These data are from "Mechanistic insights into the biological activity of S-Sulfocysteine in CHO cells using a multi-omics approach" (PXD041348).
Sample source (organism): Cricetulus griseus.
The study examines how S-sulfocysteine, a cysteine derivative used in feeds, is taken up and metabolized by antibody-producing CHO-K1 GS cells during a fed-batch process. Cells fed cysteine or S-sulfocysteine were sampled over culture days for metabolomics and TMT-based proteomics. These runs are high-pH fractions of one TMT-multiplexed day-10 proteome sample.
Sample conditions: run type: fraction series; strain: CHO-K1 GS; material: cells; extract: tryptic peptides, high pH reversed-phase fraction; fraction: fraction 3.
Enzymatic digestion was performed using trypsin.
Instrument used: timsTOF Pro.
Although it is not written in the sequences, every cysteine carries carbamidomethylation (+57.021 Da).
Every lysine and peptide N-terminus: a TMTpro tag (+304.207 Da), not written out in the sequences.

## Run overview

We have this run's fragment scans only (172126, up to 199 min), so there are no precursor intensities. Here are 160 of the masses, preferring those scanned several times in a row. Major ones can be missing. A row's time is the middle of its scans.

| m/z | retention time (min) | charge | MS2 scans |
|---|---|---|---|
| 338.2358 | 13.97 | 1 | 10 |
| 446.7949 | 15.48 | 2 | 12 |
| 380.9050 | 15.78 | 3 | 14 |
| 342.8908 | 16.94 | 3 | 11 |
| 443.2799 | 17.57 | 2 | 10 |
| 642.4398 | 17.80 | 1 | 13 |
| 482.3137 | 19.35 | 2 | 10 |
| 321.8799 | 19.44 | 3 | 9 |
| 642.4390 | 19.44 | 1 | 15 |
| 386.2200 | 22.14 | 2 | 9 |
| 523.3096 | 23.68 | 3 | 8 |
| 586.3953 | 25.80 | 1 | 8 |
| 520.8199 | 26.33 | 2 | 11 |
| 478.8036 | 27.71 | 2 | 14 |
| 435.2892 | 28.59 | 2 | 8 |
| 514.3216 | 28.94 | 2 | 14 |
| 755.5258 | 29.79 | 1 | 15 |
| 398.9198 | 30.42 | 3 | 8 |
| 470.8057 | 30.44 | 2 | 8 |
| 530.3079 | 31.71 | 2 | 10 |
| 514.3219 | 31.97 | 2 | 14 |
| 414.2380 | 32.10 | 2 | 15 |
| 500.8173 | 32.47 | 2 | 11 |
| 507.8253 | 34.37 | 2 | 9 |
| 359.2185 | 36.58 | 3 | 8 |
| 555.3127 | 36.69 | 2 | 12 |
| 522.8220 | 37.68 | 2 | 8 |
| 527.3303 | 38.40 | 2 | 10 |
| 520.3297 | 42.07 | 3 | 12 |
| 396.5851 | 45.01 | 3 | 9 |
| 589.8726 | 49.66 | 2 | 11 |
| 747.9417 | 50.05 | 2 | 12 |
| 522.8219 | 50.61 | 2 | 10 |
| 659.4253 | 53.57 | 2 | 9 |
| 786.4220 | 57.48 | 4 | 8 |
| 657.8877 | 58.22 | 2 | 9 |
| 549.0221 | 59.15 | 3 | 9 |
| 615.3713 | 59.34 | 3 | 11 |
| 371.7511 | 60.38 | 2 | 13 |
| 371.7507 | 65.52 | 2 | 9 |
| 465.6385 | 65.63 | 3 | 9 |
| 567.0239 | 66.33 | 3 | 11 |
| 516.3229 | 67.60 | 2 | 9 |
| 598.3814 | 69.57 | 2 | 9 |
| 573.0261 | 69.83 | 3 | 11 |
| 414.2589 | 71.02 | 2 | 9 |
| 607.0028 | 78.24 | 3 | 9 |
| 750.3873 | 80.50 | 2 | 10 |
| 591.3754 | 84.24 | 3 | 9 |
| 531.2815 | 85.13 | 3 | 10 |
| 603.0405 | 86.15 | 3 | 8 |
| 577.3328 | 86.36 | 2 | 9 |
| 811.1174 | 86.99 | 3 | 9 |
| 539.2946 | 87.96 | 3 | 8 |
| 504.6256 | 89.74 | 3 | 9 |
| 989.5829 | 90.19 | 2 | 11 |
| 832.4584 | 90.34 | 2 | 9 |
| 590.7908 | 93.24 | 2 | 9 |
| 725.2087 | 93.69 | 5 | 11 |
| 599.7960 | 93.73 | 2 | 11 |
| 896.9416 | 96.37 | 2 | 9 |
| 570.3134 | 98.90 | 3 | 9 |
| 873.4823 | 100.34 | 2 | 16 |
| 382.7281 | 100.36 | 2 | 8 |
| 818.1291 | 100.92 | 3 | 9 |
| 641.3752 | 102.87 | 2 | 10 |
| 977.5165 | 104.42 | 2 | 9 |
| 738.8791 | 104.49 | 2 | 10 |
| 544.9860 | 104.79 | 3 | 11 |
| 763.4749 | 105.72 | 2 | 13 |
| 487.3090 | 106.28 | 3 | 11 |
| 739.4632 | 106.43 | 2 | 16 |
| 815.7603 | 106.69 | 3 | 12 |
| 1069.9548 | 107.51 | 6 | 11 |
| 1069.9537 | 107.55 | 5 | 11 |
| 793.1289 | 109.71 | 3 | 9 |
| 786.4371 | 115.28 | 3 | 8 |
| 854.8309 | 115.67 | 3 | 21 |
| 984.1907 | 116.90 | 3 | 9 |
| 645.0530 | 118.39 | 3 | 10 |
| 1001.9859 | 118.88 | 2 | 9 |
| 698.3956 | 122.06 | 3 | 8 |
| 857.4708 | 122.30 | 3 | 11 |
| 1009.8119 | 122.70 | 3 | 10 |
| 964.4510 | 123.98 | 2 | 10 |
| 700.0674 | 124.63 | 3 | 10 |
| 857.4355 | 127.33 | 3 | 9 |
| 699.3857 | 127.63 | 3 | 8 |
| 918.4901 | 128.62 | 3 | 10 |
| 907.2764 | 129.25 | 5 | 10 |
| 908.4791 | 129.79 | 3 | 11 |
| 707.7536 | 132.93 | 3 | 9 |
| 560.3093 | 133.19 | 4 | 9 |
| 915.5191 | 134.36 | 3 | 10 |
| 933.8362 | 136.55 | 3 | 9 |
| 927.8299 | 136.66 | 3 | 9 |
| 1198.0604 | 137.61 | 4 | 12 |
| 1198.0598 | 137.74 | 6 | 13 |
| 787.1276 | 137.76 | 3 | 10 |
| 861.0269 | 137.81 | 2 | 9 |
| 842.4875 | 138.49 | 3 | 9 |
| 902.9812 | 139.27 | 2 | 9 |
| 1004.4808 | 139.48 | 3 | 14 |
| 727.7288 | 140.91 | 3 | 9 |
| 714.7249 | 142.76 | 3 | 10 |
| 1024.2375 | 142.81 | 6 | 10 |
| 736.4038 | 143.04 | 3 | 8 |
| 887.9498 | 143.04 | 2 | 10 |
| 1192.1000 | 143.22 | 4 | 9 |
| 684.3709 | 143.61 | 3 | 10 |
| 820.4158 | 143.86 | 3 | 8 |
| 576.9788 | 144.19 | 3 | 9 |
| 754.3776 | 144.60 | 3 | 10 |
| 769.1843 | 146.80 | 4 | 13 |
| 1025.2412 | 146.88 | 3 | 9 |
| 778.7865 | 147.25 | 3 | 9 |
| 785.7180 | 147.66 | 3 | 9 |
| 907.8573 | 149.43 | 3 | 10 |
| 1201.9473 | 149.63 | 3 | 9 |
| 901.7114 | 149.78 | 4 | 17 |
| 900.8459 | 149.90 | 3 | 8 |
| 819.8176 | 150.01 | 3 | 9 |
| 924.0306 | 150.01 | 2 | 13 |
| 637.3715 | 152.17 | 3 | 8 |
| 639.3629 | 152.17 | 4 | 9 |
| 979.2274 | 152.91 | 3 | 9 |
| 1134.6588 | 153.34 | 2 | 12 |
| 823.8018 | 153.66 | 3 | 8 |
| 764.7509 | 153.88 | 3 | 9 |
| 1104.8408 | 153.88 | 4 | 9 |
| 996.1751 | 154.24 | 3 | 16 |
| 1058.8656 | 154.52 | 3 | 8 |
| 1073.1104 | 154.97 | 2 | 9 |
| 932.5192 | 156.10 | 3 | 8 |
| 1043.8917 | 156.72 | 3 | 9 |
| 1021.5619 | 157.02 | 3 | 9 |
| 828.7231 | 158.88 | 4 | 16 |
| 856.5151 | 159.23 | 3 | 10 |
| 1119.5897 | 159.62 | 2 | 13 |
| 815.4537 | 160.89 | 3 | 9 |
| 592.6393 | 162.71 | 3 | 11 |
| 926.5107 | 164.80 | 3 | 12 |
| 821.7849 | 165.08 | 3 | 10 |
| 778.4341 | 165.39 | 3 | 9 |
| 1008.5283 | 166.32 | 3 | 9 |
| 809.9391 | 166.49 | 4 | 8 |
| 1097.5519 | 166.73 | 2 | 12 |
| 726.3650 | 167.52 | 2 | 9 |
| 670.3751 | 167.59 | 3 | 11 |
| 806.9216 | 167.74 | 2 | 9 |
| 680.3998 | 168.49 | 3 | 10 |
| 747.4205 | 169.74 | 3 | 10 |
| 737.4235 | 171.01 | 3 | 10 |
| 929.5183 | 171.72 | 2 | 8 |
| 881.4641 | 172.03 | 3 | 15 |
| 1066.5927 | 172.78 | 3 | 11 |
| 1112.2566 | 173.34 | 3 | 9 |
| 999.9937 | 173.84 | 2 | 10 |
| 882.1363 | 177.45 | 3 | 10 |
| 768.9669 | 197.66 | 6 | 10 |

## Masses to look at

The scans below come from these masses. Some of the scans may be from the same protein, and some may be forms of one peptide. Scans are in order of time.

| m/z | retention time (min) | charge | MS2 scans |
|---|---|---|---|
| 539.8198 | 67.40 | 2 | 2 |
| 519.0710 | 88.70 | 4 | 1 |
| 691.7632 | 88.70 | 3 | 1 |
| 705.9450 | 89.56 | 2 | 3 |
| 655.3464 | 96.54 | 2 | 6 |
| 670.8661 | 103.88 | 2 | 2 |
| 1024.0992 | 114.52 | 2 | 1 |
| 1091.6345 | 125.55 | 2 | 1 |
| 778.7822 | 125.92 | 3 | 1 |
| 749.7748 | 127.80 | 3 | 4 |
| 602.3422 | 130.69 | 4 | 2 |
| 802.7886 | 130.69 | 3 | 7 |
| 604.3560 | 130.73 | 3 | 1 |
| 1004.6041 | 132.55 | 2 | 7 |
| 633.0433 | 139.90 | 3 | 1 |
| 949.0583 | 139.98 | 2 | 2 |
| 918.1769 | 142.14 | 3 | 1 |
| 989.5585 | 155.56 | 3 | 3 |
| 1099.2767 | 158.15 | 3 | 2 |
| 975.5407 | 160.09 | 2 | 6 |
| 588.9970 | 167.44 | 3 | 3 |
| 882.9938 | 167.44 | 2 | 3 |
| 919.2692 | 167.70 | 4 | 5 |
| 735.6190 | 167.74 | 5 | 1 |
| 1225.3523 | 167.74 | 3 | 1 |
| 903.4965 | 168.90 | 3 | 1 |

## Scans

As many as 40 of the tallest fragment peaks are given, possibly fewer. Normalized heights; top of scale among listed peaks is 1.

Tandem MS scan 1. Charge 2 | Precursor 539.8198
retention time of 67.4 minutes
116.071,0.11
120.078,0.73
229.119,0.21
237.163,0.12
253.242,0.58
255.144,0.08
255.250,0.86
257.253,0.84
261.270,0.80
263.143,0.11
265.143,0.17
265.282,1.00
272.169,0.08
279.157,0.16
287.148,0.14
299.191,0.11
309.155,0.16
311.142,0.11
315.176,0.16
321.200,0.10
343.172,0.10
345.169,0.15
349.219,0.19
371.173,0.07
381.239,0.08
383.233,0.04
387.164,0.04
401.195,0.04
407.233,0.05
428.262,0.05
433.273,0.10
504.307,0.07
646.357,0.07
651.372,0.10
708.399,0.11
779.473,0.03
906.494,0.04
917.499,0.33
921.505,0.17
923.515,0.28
What each peak is: 120.078 imm F, 255.144 y2-NH3+, 272.169 y2+, 315.176 y6-NH3++, 428.262 y4+, 433.273 b1+, 504.307 b2+, 646.357 y6+, 651.372 b3+, 708.399 b4+
Candidate: QAFGVPR (prob. 45%); alternatively other (prob. 55%)
Source protein: Heat shock protein beta-1 (Hspb1, A0A8C2QII0), if the peptide is right

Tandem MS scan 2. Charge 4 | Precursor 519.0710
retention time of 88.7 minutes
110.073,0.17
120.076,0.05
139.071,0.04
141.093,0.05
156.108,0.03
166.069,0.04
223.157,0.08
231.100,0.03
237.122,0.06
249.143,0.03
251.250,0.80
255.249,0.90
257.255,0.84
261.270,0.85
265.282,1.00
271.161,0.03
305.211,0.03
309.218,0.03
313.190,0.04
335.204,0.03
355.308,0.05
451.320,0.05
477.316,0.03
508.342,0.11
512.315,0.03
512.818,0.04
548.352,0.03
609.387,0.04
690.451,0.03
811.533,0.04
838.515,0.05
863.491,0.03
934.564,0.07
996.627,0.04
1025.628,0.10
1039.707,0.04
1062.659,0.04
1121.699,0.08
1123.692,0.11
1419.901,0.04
What each peak is: 451.320 y1+, 508.342 y2+, 512.818 b4++, 609.387 y3+, 1123.692 b5+
Candidate: TKEGVVEITGK (prob. 90%)
Source protein: Heat shock protein beta-1 (Hspb1, A0A8C2QII0)

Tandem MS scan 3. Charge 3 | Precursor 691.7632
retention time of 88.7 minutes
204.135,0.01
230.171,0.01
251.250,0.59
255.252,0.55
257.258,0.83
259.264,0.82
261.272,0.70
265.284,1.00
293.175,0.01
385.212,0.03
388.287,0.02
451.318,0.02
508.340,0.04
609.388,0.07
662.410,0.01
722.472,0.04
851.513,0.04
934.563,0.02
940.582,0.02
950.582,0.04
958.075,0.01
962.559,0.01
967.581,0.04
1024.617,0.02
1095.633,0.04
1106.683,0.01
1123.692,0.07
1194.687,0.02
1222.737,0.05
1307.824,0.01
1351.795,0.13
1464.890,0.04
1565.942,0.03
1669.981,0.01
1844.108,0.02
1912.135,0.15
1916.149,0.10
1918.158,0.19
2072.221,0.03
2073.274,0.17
Same neutral mass as scan 2, in a different charge state and at about the same time. Recurring here: that scan's b5+, y1+, y2+ and y3+.
What each peak is: 451.318 y1+, 508.340 y2+, 609.388 y3+, 722.472 y4+, 851.513 y5+, 950.582 y6+, 1024.617 b4+, 1123.692 b5+, 1351.795 b7+, 1464.890 b8+, 1565.942 b9+, 2073.274 precursor+
Candidate: TKEGVVEITGK (prob. 90%)
Source protein: Heat shock protein beta-1 (Hspb1, A0A8C2QII0)

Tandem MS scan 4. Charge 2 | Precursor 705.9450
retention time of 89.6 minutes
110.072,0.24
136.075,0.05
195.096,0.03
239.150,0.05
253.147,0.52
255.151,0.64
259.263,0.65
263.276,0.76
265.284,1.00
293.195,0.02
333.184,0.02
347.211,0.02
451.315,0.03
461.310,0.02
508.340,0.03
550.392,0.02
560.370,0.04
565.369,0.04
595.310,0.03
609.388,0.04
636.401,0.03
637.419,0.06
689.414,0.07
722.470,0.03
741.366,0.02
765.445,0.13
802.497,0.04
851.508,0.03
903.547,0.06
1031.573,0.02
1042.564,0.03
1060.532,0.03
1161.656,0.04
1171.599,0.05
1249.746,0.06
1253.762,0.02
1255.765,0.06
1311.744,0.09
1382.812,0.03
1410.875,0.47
Against scan 2, the neutral mass is about 662.38 Da lighter. Recurring here: scan 2's y1+, y2+ and y3+.
What each peak is: 451.315 y1+, 508.340 y2+, 560.370 b3+, 609.388 y3+, 689.414 b4+, 722.470 y4+, 802.497 b5+, 851.508 y5+, 903.547 b6+, 1410.875 precursor+
Candidate: GVVEITGK (prob. 90%)
Source protein: Heat shock protein beta-1 (Hspb1, A0A8C2QII0)

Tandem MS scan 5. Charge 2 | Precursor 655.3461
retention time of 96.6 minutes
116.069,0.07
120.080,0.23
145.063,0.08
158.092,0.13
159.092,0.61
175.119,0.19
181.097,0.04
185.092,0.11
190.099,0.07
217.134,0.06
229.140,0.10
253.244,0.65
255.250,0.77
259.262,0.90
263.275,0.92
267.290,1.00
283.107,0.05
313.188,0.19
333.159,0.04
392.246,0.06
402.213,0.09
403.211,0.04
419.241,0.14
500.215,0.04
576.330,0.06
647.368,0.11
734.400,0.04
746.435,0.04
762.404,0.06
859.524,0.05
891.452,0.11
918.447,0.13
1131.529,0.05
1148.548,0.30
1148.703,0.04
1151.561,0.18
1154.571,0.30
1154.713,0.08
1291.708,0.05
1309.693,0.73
What each peak is: 120.080 imm F, 158.092 y1-NH3+, 159.092 imm W, 175.119 y1+, 392.246 b1+, 402.213 y3-NH3+, 419.241 y3+, 500.215 internal-PSWE, 576.330 b3+, 762.404 b4+, 891.452 b5+, 918.447 y7+, 1309.693 precursor+
Candidate: SPSWEPFR (prob. 99%)
Source protein: Heat shock protein beta-1 (Hspb1, A0A8C2QII0)

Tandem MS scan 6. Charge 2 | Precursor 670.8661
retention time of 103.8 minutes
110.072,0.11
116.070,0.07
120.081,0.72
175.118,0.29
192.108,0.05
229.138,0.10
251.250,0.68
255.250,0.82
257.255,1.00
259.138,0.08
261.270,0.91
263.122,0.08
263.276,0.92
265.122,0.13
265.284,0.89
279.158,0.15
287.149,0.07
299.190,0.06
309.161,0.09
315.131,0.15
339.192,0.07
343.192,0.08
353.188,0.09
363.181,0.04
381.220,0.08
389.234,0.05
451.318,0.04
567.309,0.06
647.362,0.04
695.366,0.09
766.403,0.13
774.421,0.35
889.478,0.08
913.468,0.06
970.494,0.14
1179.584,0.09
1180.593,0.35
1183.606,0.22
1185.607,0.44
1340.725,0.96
What each peak is: 120.081 imm F, 175.118 y1+, 567.309 b2+, 695.366 b3+, 766.403 b4+, 774.421 y7+, 913.468 b5+, 970.494 b6+, 1340.725 precursor+
Candidate: FDQAFGVPR (prob. 85%); alternatively other (prob. 15%)
Source protein: Heat shock protein beta-1 (Hspb1, A0A8C2QII0)

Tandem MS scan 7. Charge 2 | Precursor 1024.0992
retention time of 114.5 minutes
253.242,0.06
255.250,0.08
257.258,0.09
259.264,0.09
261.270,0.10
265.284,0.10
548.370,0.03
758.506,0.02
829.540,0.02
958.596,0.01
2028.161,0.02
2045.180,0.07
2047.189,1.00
What each peak is: 548.370 y2+, 758.506 y4+, 829.540 y5+, 958.596 y6+, 2047.189 precursor+
Candidate: SPEGTLTVEAPLPK (prob. 90%)
Source protein: Heat shock protein beta-1 (Hspb1, A0A8C2QII0)

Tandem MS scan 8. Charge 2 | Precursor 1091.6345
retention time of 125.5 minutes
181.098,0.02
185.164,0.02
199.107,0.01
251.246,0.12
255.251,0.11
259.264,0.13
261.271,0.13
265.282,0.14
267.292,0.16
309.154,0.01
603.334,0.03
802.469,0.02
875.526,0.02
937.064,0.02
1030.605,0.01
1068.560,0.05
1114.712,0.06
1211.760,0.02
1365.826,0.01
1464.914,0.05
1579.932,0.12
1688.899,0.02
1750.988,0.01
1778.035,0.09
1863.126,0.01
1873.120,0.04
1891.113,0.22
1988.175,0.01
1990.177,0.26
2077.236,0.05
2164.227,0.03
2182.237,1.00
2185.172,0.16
What each peak is: 603.334 y6+, 937.064 b12-H2O++, 1030.605 b14-NH3++, 1068.560 y11+, 1114.712 b4+, 1211.760 b5+, 1365.826 b7+, 1464.914 b8+, 1579.932 b9+, 1778.035 b11+, 1863.126 a12+, 1873.120 b12-H2O+, 1891.113 b12+, 1990.177 b13+, 2077.236 b14+
Candidate: KYTLPPGVDPTLVSS (prob. 99%)
Source protein: Heat shock protein beta-1 (Hspb1, A0A8C2QII0)

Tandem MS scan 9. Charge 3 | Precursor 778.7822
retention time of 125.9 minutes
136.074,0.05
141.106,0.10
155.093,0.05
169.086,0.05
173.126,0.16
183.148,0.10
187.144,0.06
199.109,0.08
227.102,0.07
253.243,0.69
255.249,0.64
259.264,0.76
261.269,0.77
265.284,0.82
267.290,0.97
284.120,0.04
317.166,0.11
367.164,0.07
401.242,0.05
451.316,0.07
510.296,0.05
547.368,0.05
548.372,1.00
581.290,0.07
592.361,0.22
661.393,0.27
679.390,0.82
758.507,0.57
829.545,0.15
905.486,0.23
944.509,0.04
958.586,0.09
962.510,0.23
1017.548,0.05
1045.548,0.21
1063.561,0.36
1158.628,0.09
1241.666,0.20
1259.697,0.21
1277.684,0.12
Relative to scan 7, the neutral mass is about 287.14 Da heavier. The peaks in common include that scan's y2+, y4+, y5+ and y6+.
What each peak is: 199.109 internal-PE-CO, 227.102 internal-PE, 451.316 y1+, 548.372 y2+, 592.361 b3+, 679.390 b4+, 758.507 y4+, 829.545 y5+, 905.486 b6+, 944.509 b7-H2O+, 958.586 y6+, 962.510 b7+, 1045.548 b8-H2O+, 1063.561 b8+, 1158.628 b9-H2O+, 1277.684 b10+
Candidate: SSLSPEGTLTVEAPLPK (prob. 99%)
Source protein: Heat shock protein beta-1 (Hspb1, A0A8C2QII0)

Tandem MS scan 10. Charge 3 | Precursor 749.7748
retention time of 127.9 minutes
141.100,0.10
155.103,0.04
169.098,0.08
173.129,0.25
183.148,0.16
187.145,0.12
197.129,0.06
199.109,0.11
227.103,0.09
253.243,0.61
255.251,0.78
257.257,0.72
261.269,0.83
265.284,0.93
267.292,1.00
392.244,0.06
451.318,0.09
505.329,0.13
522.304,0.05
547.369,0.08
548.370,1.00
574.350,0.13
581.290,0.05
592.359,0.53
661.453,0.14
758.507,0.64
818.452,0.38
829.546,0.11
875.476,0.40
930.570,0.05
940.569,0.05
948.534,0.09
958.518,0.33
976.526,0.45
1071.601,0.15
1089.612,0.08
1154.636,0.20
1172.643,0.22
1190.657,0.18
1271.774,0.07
Against scan 9, this peptide measures about 87.02 Da lighter. Recurring here: scan 9's y1+, y2+, y4+ and y5+. Shifted by that mass: scan 9's b3+ to 505.329 (b2+ here), b4+ to 592.359 (b3+ here), b6+ to 818.452 (b5+ here), b7+ to 875.476 (b6+ here), b8+ to 976.526 (b7+ here).
What each peak is: 141.100 internal-AP-CO, 169.098 internal-AP, 199.109 internal-PE-CO, 227.103 internal-PE, 392.244 b1+, 451.318 y1+, 505.329 b2+, 548.370 y2+, 574.350 b3-H2O+, 592.359 b3+, 661.453 y3+, 758.507 y4+, 818.452 b5+, 829.546 y5+, 875.476 b6+, 940.569 y6-H2O+, 948.534 a7+, 958.518 b7-H2O+, 976.526 b7+, 1071.601 b8-H2O+, 1089.612 b8+, 1172.643 b9-H2O+, 1190.657 b9+, 1271.774 y9+
Candidate: SLSPEGTLTVEAPLPK (prob. 99%)
Source protein: Heat shock protein beta-1 (Hspb1, A0A8C2QII0)

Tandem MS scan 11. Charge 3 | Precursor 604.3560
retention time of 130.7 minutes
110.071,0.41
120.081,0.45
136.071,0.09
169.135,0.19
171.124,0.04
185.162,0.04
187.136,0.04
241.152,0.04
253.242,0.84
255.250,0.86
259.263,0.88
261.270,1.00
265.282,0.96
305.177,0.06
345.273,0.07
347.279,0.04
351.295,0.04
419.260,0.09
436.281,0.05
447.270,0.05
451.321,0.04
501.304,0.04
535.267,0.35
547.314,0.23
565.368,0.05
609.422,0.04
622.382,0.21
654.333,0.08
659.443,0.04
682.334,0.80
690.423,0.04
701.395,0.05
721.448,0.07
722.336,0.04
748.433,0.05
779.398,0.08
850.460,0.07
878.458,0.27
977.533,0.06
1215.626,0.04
What each peak is: 120.081 imm F, 451.321 y1+, 535.267 b2+, 565.368 y2+, 622.382 y3+, 654.333 a3+, 682.334 b3+, 721.448 y4+, 779.398 b4+, 850.460 a5+, 878.458 b5+, 977.533 b6+
Candidate: DDFPVVLVGNK (prob. 99%)
Source protein: Ras-related protein R-Ras isoform X1 (Rras, A0A3L7HHL3)

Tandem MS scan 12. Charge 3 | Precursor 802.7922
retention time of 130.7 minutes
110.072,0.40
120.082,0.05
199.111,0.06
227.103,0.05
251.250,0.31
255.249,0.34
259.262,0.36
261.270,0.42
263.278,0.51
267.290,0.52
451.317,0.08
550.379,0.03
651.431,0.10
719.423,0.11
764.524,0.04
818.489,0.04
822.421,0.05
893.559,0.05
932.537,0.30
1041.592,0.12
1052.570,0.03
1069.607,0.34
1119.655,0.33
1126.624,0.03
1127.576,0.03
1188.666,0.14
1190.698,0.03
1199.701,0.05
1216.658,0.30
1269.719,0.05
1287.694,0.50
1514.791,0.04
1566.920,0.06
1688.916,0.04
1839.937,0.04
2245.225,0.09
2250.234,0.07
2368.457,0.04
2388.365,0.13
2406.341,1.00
What each peak is: 110.072 imm H, 120.082 imm F, 451.317 y1+, 550.379 y2+, 651.431 y3+, 719.423 b4+, 764.524 y4+, 818.489 b5+, 893.559 y5+, 932.537 b6+, 1041.592 a7+, 1052.570 b7-NH3+, 1069.607 b7+, 1119.655 y7+, 1188.666 a8+, 1190.698 y8+, 1216.658 b8+, 1287.694 b9+, 1839.937 b14-NH3+, 2406.341 precursor+
Candidate: VSLDVNHFAPEELTVK (prob. 99%)
Source protein: Heat shock protein beta-1 (Hspb1, A0A8C2QII0)

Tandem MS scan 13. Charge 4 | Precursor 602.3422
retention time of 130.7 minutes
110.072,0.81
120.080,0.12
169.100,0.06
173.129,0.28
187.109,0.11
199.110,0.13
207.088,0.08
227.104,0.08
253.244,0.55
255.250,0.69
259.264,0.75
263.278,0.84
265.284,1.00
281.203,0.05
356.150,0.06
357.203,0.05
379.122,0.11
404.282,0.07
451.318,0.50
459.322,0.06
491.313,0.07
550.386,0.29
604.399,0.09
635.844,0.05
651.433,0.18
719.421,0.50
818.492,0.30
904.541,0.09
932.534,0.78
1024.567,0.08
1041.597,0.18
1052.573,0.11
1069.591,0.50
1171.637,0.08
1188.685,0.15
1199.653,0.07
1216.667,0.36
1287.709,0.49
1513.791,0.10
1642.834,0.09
Same neutral mass as scan 12, at another charge and at about the same time. The peaks in common include that scan's b4+, b5+, b6+, b7+, b8+, y1+, y2+ and y3+.
What each peak is: 110.072 imm H, 120.080 imm F, 227.104 internal-PE, 404.282 b1+, 451.318 y1+, 491.313 b2+, 550.386 y2+, 604.399 b3+, 635.844 b9-NH3++, 651.433 y3+, 719.421 b4+, 818.492 b5+, 904.541 a6+, 932.534 b6+, 1041.597 a7+, 1052.573 b7-NH3+, 1069.591 b7+, 1216.667 b8+, 1513.791 b11+, 1642.834 b12+
Candidate: VSLDVNHFAPEELTVK (prob. 99%)
Source protein: Heat shock protein beta-1 (Hspb1, A0A8C2QII0)

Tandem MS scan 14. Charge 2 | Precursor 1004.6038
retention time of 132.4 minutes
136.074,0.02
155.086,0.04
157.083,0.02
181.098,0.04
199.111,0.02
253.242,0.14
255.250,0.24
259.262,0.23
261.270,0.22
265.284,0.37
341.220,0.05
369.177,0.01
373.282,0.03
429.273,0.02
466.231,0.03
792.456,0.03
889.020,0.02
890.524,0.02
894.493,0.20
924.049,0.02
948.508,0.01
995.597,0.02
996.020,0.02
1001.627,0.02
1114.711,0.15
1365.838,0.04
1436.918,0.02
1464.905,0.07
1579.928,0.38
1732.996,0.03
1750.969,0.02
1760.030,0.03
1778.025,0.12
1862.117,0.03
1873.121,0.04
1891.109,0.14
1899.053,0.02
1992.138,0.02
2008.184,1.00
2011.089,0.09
Against scan 8, this peptide measures about 174.06 Da lighter. Recurring here: scan 8's b4+, b7+, b8+, b9+, b11+ and b12+. Moved by the same mass: scan 8's y6+ to 429.273 (y4+ here), y11+ to 894.493 (y9+ here).
What each peak is: 136.074 imm Y, 369.177 internal-PGVD, 429.273 y4+, 466.231 internal-PPGVD, 894.493 y9+, 995.597 precursor-H2O++, 1001.627 b3+, 1114.711 b4+, 1365.838 b7+, 1436.918 a8+, 1464.905 b8+, 1579.928 b9+, 1760.030 b11-H2O+, 1778.025 b11+, 1873.121 b12-H2O+, 1891.109 b12+, 2008.184 precursor+
Candidate: KYTLPPGVDPTLV (prob. 99%)
Source protein: Heat shock protein beta-1 (Hspb1, A0A8C2QII0)

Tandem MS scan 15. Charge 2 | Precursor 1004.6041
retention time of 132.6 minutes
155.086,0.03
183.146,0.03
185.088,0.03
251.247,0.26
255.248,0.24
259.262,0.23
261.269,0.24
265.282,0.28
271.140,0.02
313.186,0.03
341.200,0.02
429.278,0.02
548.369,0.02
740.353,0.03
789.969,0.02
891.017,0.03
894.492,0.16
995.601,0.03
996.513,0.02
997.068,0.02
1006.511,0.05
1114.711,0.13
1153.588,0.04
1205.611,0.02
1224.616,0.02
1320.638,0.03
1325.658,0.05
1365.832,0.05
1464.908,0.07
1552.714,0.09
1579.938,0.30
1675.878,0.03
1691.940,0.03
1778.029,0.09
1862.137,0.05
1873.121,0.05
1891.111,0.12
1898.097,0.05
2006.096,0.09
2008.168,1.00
The same precursor as scan 14 and at about the same time. Recurring here: that scan's b4+, b7+, b8+, b9+, b11+, b12+, y4+ and y9+.
What each peak is: 429.278 y4+, 894.492 y9+, 995.601 precursor-H2O++, 1114.711 b4+, 1365.832 b7+, 1464.908 b8+, 1579.938 b9+, 1778.029 b11+, 1873.121 b12-H2O+, 1891.111 b12+
Candidate: KYTLPPGVDPTLV (prob. 99%)
Source protein: Heat shock protein beta-1 (Hspb1, A0A8C2QII0)

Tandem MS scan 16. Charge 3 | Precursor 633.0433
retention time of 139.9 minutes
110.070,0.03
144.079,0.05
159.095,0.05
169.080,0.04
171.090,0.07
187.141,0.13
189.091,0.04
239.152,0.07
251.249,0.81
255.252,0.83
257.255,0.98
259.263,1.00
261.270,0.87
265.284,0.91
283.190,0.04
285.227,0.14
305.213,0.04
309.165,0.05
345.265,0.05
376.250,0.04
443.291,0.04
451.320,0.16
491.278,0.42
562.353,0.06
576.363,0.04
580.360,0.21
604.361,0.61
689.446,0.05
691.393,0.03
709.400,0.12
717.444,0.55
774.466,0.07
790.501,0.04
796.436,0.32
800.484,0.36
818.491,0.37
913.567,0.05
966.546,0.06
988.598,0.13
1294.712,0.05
What each peak is: 305.213 cleaved tag, 376.250 b1+, 451.320 y1+, 491.278 b2+, 562.353 y2-H2O+, 576.363 a3+, 580.360 y2+, 604.361 b3+, 689.446 a4+, 691.393 y3-H2O+, 709.400 y3+, 717.444 b4+, 790.501 a5+, 796.436 y4+, 800.484 b5-H2O+, 818.491 b5+, 913.567 b6-H2O+, 966.546 y6+, 988.598 b7+
Candidate: ADLLTLGLSEEK (prob. 99%)
Source protein: COMM domain-containing protein (Commd7, A0A8C2LDB8)

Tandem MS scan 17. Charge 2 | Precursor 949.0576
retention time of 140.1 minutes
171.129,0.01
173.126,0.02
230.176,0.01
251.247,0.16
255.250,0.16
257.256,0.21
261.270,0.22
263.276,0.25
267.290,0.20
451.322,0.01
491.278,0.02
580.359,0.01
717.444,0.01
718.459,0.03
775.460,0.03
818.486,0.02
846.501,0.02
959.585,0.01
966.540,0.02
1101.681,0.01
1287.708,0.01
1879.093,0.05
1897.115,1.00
Same neutral mass as scan 16, in a different charge state and at about the same time. The peaks in common include that scan's b2+, b4+, b5+, y1+, y2+ and y6+.
What each peak is: 451.322 y1+, 491.278 b2+, 580.359 y2+, 717.444 b4+, 818.486 b5+, 966.540 y6+, 1101.681 b8+, 1897.115 precursor+
Candidate: ADLLTLGLSEEK (prob. 90%)
Source protein: COMM domain-containing protein (Commd7, A0A8C2LDB8)

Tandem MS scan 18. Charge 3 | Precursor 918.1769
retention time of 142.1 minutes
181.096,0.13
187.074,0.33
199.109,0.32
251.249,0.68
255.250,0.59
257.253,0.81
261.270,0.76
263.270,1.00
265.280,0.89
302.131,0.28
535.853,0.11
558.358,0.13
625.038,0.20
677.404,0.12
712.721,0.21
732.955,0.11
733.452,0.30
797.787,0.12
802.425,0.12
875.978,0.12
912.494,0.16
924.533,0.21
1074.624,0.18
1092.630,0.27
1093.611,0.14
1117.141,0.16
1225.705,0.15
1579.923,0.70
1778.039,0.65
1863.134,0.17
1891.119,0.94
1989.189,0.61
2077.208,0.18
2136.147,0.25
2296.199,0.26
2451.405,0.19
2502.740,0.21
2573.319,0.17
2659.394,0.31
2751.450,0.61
Compared with scan 8, the neutral mass is about 570.25 Da heavier. The peaks in common include that scan's b9+, b11+, b12+ and b14+.
What each peak is: 187.074 y2-H2O+, 302.131 y3+, 732.955 b8++, 912.494 precursor-NH3+++, 1117.141 b16-H2O++, 1579.923 b9+, 1778.039 b11+, 1891.119 b12+, 2077.208 b14+, 2451.405 b18+
Candidate: KYTLPPGVDPTLVSSSLSPEG (prob. 65%); alternatively other (prob. 35%)
Source protein: Heat shock protein beta-1 (Hspb1, A0A8C2QII0), if the peptide is right

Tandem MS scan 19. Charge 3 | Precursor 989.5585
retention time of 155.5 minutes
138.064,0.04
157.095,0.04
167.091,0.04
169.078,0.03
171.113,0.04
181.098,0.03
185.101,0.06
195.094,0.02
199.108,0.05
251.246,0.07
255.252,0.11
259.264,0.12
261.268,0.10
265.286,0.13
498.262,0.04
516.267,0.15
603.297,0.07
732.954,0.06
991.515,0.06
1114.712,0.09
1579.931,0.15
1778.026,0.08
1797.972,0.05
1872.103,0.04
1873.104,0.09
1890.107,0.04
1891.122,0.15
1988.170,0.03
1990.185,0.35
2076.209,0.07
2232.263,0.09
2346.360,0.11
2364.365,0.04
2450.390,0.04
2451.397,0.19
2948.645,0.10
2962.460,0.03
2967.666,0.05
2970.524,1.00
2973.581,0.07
Relative to scan 8, this peptide measures about 784.40 Da heavier. Recurring here: scan 8's b4+, b9+, b11+, b12+ and b13+.
What each peak is: 516.267 y5+, 603.297 y6+, 732.954 b8++, 1114.712 b4+, 1579.931 b9+, 1778.026 b11+, 1873.104 b12-H2O+, 1891.122 b12+, 1990.185 b13+, 2346.360 b17-H2O+, 2364.365 b17+, 2451.397 b18+
Candidate: KYTLPPGVDPTLVSSSLSPEGTL (prob. 90%)
Source protein: Heat shock protein beta-1 (Hspb1, A0A8C2QII0)

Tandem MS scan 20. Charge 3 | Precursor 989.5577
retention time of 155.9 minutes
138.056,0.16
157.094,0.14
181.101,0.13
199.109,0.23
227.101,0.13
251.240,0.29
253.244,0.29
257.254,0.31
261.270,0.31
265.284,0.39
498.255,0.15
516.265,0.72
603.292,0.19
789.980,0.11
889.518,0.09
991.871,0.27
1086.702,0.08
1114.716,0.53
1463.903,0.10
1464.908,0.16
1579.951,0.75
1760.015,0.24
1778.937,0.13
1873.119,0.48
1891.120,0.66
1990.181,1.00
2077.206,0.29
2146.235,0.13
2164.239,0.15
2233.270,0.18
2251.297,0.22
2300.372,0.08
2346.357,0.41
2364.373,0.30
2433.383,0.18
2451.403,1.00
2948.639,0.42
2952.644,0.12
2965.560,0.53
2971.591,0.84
Same precursor as scan 19 and at about the same time. Recurring here: that scan's b4+, b9+, b12+, b13+, b17+, b18+, y5+ and y6+.
What each peak is: 199.109 internal-PT, 227.101 internal-PE, 498.255 y5-H2O+, 516.265 y5+, 603.292 y6+, 889.518 b11++, 1114.716 b4+, 1464.908 b8+, 1579.951 b9+, 1760.015 b11-H2O+, 1873.119 b12-H2O+, 1891.120 b12+, 1990.181 b13+, 2077.206 b14+, 2146.235 b15-H2O+, 2164.239 b15+, 2233.270 b16-H2O+, 2251.297 b16+, 2346.357 b17-H2O+, 2364.373 b17+, 2433.383 b18-H2O+, 2451.403 b18+
Candidate: KYTLPPGVDPTLVSSSLSPEGTL (prob. 99%)
Source protein: Heat shock protein beta-1 (Hspb1, A0A8C2QII0)

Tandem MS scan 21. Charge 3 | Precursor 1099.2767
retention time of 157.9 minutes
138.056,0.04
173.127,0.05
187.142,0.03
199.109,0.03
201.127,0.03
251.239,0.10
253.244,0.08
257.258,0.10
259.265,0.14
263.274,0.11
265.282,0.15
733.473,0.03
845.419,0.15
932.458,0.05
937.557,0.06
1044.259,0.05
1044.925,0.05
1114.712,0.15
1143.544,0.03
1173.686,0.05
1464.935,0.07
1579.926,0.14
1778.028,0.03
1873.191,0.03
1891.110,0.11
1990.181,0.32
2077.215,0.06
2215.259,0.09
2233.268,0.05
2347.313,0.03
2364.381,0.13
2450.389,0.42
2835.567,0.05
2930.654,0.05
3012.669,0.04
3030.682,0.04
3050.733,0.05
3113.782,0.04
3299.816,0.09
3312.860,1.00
Against scan 19, this peptide measures about 329.15 Da heavier. The peaks in common include scan 19's b4+, b9+, b11+, b12+, b13+ and b17+. Shifted by that mass: that scan's y5+ to 845.419 (y8+ here), y6+ to 932.458 (y9+ here).
What each peak is: 845.419 y8+, 932.458 y9+, 937.557 b12-NH3++, 1114.712 b4+, 1173.686 b17-H2O++, 1579.926 b9+, 1778.028 b11+, 1891.110 b12+, 1990.181 b13+, 2077.215 b14+, 2233.268 b16-H2O+, 2347.313 b17-NH3+, 2364.381 b17+, 2835.567 b22+, 2930.654 b23-H2O+
Candidate: KYTLPPGVDPTLVSSSLSPEGTLTVE (prob. 90%)
Source protein: Heat shock protein beta-1 (Hspb1, A0A8C2QII0)

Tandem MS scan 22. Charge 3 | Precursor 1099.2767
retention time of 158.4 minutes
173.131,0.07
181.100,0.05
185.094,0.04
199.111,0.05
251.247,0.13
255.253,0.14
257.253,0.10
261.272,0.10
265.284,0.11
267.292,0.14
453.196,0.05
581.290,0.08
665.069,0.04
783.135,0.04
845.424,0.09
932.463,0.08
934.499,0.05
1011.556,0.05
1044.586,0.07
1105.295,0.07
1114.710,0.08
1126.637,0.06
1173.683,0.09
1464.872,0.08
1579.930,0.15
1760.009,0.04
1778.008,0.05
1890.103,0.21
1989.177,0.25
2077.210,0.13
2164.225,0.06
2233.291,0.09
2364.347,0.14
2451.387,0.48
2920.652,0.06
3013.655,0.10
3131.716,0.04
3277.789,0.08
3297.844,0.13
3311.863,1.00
Same precursor as scan 21 and at about the same time. The peaks in common include that scan's b4+, b9+, b11+, b14+, b17+, y8+ and y9+.
What each peak is: 845.424 y8+, 932.463 y9+, 1114.710 b4+, 1173.683 b17-H2O++, 1579.930 b9+, 1760.009 b11-H2O+, 1778.008 b11+, 2077.210 b14+, 2164.225 b15+, 2233.291 b16-H2O+, 2364.347 b17+, 2451.387 b18+, 3131.716 b25-NH3+
Candidate: KYTLPPGVDPTLVSSSLSPEGTLTVE (prob. 90%)
Source protein: Heat shock protein beta-1 (Hspb1, A0A8C2QII0)

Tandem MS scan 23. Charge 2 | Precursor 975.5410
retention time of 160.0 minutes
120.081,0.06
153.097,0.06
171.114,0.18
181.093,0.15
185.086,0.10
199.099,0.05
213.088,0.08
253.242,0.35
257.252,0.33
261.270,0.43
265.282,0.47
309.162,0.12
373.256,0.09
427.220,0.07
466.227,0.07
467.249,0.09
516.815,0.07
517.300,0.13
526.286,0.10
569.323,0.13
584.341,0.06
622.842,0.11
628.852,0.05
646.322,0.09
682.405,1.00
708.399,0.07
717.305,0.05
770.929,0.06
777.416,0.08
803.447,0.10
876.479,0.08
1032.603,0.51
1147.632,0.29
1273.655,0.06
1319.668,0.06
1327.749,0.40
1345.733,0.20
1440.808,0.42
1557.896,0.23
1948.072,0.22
What each peak is: 427.220 internal-DPTL, 466.227 internal-PPGVD, 569.323 b2+, 682.405 b3+, 803.447 y8+, 1032.603 b7+, 1147.632 b8+, 1345.733 b10+, 1440.808 b11-H2O+, 1557.896 b12+
Candidate: YTLPPGVDPTLVSSSL (prob. 90%)
Source protein: Heat shock protein beta-1 (Hspb1, A0A8C2QII0)

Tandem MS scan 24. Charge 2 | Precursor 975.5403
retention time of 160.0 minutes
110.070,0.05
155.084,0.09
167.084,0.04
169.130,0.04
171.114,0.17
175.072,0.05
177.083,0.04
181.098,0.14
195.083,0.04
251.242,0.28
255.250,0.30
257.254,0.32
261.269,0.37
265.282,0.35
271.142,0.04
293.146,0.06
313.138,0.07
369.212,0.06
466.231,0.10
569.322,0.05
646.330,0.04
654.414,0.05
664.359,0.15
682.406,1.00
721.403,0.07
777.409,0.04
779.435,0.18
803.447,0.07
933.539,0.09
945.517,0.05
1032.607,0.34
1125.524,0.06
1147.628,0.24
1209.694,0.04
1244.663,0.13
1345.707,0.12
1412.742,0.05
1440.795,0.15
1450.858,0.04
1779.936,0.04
Same precursor as scan 23 and at about the same time. Recurring here: that scan's b2+, b3+, b7+, b8+, b10+ and y8+.
What each peak is: 466.231 internal-PPGVD, 569.322 b2+, 654.414 a3+, 682.406 b3+, 803.447 y8+, 933.539 b6+, 1032.607 b7+, 1147.628 b8+, 1244.663 b9+, 1345.707 b10+, 1440.795 b11-H2O+
Candidate: YTLPPGVDPTLVSSSL (prob. 90%)
Source protein: Heat shock protein beta-1 (Hspb1, A0A8C2QII0)

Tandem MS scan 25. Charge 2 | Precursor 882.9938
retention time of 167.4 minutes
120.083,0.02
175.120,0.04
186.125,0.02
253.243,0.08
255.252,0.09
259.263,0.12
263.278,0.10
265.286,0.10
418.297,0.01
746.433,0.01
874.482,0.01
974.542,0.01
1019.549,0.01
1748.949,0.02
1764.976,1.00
What each peak is: 175.120 y1+, 418.297 b1+, 746.433 b4+, 874.482 precursor-NH3++, 974.542 b6+, 1019.549 y8+, 1764.976 precursor+
Candidate: LNVDEVFEQLVR (prob. 90%)
Source protein: Ras-related protein R-Ras isoform X1 (Rras, A0A3L7HHL3)

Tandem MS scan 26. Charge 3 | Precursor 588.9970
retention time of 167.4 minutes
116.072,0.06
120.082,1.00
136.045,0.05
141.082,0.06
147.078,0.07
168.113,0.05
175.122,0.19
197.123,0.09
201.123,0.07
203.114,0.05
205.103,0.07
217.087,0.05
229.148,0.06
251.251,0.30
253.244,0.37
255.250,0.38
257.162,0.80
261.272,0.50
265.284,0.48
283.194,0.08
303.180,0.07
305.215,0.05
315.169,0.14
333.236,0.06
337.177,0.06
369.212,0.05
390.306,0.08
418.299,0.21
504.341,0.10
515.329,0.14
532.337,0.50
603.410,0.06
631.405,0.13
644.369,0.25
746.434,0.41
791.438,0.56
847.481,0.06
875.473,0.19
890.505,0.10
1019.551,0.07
The same neutral mass as scan 25, in a different charge state and at about the same time. The peaks in common include that scan's b1+, b4+, y1+ and y8+.
What each peak is: 120.082 imm F, 175.122 y1+, 257.162 y2-NH3+, 305.215 cleaved tag, 390.306 a1+, 418.299 b1+, 504.341 a2+, 515.329 y4+, 532.337 b2+, 603.410 a3+, 631.405 b3+, 644.369 y5+, 746.434 b4+, 791.438 y6+, 847.481 a5+, 875.473 b5+, 890.505 y7+, 1019.551 y8+
Candidate: LNVDEVFEQLVR (prob. 99%)
Source protein: Ras-related protein R-Ras isoform X1 (Rras, A0A3L7HHL3)

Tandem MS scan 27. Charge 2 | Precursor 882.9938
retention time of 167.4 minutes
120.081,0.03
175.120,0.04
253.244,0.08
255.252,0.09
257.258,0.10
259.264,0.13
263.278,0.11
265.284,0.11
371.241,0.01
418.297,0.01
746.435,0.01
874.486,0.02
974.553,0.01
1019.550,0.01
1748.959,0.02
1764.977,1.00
The same precursor as scan 25 and at about the same time. The peaks in common include that scan's b1+, b4+, b6+, y1+ and y8+.
What each peak is: 120.081 imm F, 175.120 y1+, 418.297 b1+, 746.435 b4+, 874.486 precursor-NH3++, 974.553 b6+, 1019.550 y8+, 1764.977 precursor+
Candidate: LNVDEVFEQLVR (prob. 90%)
Source protein: Ras-related protein R-Ras isoform X1 (Rras, A0A3L7HHL3)

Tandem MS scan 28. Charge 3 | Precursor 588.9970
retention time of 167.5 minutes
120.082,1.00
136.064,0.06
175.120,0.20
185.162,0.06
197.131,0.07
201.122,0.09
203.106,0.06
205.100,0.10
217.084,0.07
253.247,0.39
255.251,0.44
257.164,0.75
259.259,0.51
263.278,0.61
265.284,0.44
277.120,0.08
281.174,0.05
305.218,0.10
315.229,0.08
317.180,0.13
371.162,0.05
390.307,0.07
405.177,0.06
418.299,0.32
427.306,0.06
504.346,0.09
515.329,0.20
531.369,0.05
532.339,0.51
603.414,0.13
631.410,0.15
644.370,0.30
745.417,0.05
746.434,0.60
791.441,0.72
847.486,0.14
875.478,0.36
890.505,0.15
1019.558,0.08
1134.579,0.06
Same precursor as scan 26 and at about the same time. Shared peaks include that scan's b4+, b5+, y1+, y4+, y5+, y6+, y7+ and y8+.
What each peak is: 120.082 imm F, 175.120 y1+, 257.164 y2-NH3+, 277.120 internal-FE, 390.307 a1+, 405.177 internal-FEQ, 418.299 b1+, 504.346 a2+, 515.329 y4+, 532.339 b2+, 603.414 a3+, 631.410 b3+, 644.370 y5+, 746.434 b4+, 791.441 y6+, 847.486 a5+, 875.478 b5+, 890.505 y7+, 1019.558 y8+, 1134.579 y9+
Candidate: LNVDEVFEQLVR (prob. 99%)
Source protein: Ras-related protein R-Ras isoform X1 (Rras, A0A3L7HHL3)

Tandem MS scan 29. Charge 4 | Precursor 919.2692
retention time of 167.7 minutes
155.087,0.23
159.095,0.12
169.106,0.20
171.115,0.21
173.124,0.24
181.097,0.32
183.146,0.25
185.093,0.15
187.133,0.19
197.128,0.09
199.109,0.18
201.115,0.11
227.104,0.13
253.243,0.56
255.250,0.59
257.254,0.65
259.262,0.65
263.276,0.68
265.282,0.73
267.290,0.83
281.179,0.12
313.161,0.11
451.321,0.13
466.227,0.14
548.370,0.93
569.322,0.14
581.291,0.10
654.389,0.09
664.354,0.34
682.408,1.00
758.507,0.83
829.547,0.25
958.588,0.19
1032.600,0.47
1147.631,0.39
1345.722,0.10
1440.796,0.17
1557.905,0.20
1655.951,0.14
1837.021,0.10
Against scan 9, the neutral mass is about 1339.72 Da heavier. The peaks in common include that scan's y1+, y2+, y4+, y5+ and y6+.
What each peak is: 451.321 y1+, 466.227 internal-PPGVD, 548.370 y2+, 569.322 b2+, 682.408 b3+, 758.507 y4+, 829.547 y5+, 958.588 y6+, 1032.600 b7+, 1147.631 b8+, 1345.722 b10+, 1440.796 b11-H2O+, 1557.905 b12+, 1655.951 y13+
Candidate: YTLPPGVDPTLVSSSLSPEGTLTVEAPLPK (prob. 90%)
Source protein: Heat shock protein beta-1 (Hspb1, A0A8C2QII0)

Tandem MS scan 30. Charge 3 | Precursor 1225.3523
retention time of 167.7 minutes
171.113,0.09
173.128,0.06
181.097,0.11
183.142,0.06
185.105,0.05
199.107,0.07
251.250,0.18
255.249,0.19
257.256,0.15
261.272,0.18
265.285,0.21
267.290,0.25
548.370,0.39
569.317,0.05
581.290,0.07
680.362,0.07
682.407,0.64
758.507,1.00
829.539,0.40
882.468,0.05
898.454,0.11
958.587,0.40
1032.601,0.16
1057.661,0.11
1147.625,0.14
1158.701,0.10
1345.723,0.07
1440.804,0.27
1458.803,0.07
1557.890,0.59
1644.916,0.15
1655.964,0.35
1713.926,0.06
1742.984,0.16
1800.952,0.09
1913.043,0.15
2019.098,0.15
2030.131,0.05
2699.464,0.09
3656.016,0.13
Same neutral mass as scan 29, in a different charge state and at about the same time. Shared peaks include that scan's b8+, b10+, b12+, y2+, y4+, y5+, y6+ and y13+.
What each peak is: 171.113 internal-PT-CO, 181.097 internal-PT-H2O, 199.107 internal-PT, 548.370 y2+, 569.317 b2+, 682.407 b3+, 758.507 y4+, 829.539 y5+, 958.587 y6+, 1032.601 b7+, 1057.661 y7+, 1147.625 b8+, 1158.701 y8+, 1345.723 b10+, 1440.804 b11-H2O+, 1458.803 b11+, 1557.890 b12+, 1644.916 b13+, 1655.964 y13+, 1713.926 b14-H2O+, 1742.984 y14+, 1800.952 b15-H2O+, 2019.098 b17+, 2030.131 y17+
Candidate: YTLPPGVDPTLVSSSLSPEGTLTVEAPLPK (prob. 99%)
Source protein: Heat shock protein beta-1 (Hspb1, A0A8C2QII0)

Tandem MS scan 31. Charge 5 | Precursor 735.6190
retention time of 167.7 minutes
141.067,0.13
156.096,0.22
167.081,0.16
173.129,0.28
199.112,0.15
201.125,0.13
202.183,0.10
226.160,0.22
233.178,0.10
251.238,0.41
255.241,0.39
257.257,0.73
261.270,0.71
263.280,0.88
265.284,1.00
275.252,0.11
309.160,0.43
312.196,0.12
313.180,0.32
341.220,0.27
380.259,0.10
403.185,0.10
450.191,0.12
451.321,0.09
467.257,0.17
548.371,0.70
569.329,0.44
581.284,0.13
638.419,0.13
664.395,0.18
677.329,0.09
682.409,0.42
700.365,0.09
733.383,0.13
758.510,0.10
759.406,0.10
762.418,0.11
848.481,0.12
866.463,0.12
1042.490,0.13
The same neutral mass as scan 29, in a different charge state and at about the same time. The peaks in common include scan 29's b2+, b3+, y1+, y2+ and y4+.
What each peak is: 226.160 y1++, 451.321 y1+, 548.371 y2+, 569.329 b2+, 664.395 b3-H2O+, 682.409 b3+, 758.510 y4+
Candidate: YTLPPGVDPTLVSSSLSPEGTLTVEAPLPK (prob. 60%); alternatively other (prob. 40%)
Source protein: Heat shock protein beta-1 (Hspb1, A0A8C2QII0), if the peptide is right

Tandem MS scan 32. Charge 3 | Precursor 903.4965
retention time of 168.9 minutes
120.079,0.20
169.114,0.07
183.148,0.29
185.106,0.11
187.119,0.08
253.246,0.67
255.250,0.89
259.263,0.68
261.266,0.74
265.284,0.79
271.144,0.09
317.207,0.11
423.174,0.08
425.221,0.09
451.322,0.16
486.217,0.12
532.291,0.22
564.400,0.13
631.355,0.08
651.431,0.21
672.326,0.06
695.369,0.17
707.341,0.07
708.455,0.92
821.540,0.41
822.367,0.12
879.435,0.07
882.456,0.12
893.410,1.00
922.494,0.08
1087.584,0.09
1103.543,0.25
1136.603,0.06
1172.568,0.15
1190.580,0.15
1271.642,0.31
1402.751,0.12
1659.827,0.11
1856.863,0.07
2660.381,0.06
What each peak is: 451.322 y1+, 486.217 internal-LQED, 564.400 y2+, 651.431 y3+, 707.341 b3+, 708.455 y4+, 821.540 y5+, 822.367 b4+, 893.410 b5+, 1103.543 b7+, 1172.568 b8-H2O+, 1190.580 b8+, 1271.642 b9-H2O+, 1402.751 b10+, 1659.827 b12+
Candidate: QCNDAPISVLQEDIIGSLK (prob. 99%)
Source protein: Nipped-B protein (Nipbl, A0A8C2N1I0)

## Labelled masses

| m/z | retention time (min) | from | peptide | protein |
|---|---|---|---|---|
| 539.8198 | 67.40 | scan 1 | QAFGVPR (only a guess) | Hspb1, if the peptide is right |
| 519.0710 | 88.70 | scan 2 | TKEGVVEITGK | Hspb1 |
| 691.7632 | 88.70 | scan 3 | TKEGVVEITGK | Hspb1 |
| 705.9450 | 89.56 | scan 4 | GVVEITGK | Hspb1 |
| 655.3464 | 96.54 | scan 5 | SPSWEPFR | Hspb1 |
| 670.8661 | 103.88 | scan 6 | FDQAFGVPR | Hspb1 |
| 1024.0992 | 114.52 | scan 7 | SPEGTLTVEAPLPK | Hspb1 |
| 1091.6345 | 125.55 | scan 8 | KYTLPPGVDPTLVSS | Hspb1 |
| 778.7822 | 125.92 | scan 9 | SSLSPEGTLTVEAPLPK | Hspb1 |
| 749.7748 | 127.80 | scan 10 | SLSPEGTLTVEAPLPK | Hspb1 |
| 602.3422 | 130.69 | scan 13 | VSLDVNHFAPEELTVK | Hspb1 |
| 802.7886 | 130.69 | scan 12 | VSLDVNHFAPEELTVK | Hspb1 |
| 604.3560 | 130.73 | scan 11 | DDFPVVLVGNK | Rras |
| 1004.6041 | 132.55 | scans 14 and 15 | KYTLPPGVDPTLV | Hspb1 |
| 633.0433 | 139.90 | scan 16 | ADLLTLGLSEEK | Commd7 |
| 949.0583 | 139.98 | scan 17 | ADLLTLGLSEEK | Commd7 |
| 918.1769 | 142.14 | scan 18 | KYTLPPGVDPTLVSSSLSPEG (uncertain) | Hspb1, if the peptide is right |
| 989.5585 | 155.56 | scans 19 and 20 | KYTLPPGVDPTLVSSSLSPEGTL | Hspb1 |
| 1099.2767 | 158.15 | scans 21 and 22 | KYTLPPGVDPTLVSSSLSPEGTLTVE | Hspb1 |
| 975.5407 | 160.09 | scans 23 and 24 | YTLPPGVDPTLVSSSL | Hspb1 |
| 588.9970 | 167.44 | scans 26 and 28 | LNVDEVFEQLVR | Rras |
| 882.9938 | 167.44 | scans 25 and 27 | LNVDEVFEQLVR | Rras |
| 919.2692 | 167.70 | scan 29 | YTLPPGVDPTLVSSSLSPEGTLTVEAPLPK | Hspb1 |
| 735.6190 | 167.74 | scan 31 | YTLPPGVDPTLVSSSLSPEGTLTVEAPLPK (uncertain) | Hspb1, if the peptide is right |
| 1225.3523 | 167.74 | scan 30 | YTLPPGVDPTLVSSSLSPEGTLTVEAPLPK | Hspb1 |
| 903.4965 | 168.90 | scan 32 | QCNDAPISVLQEDIIGSLK | Nipbl |

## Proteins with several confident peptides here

- Scans 2, 3, 4, 5, 6, 7, 8, 9, 10, 12, 13, 14, 15, 19, 20, 21, 22, 23, 24, 29 and 30: 14 peptides of Heat shock protein beta-1 (Hspb1, A0A8C2QII0). These scans cover residues 13-20, 30-38, 105-131 and 149-179 of its 213 residues. Scans 1, 18 and 31 may belong here too.
- Scans 11, 25, 26, 27 and 28: 2 peptides of Ras-related protein R-Ras isoform X1 (Rras, A0A3L7HHL3). These scans cover residues 133-143 and 177-188 of its 218 residues.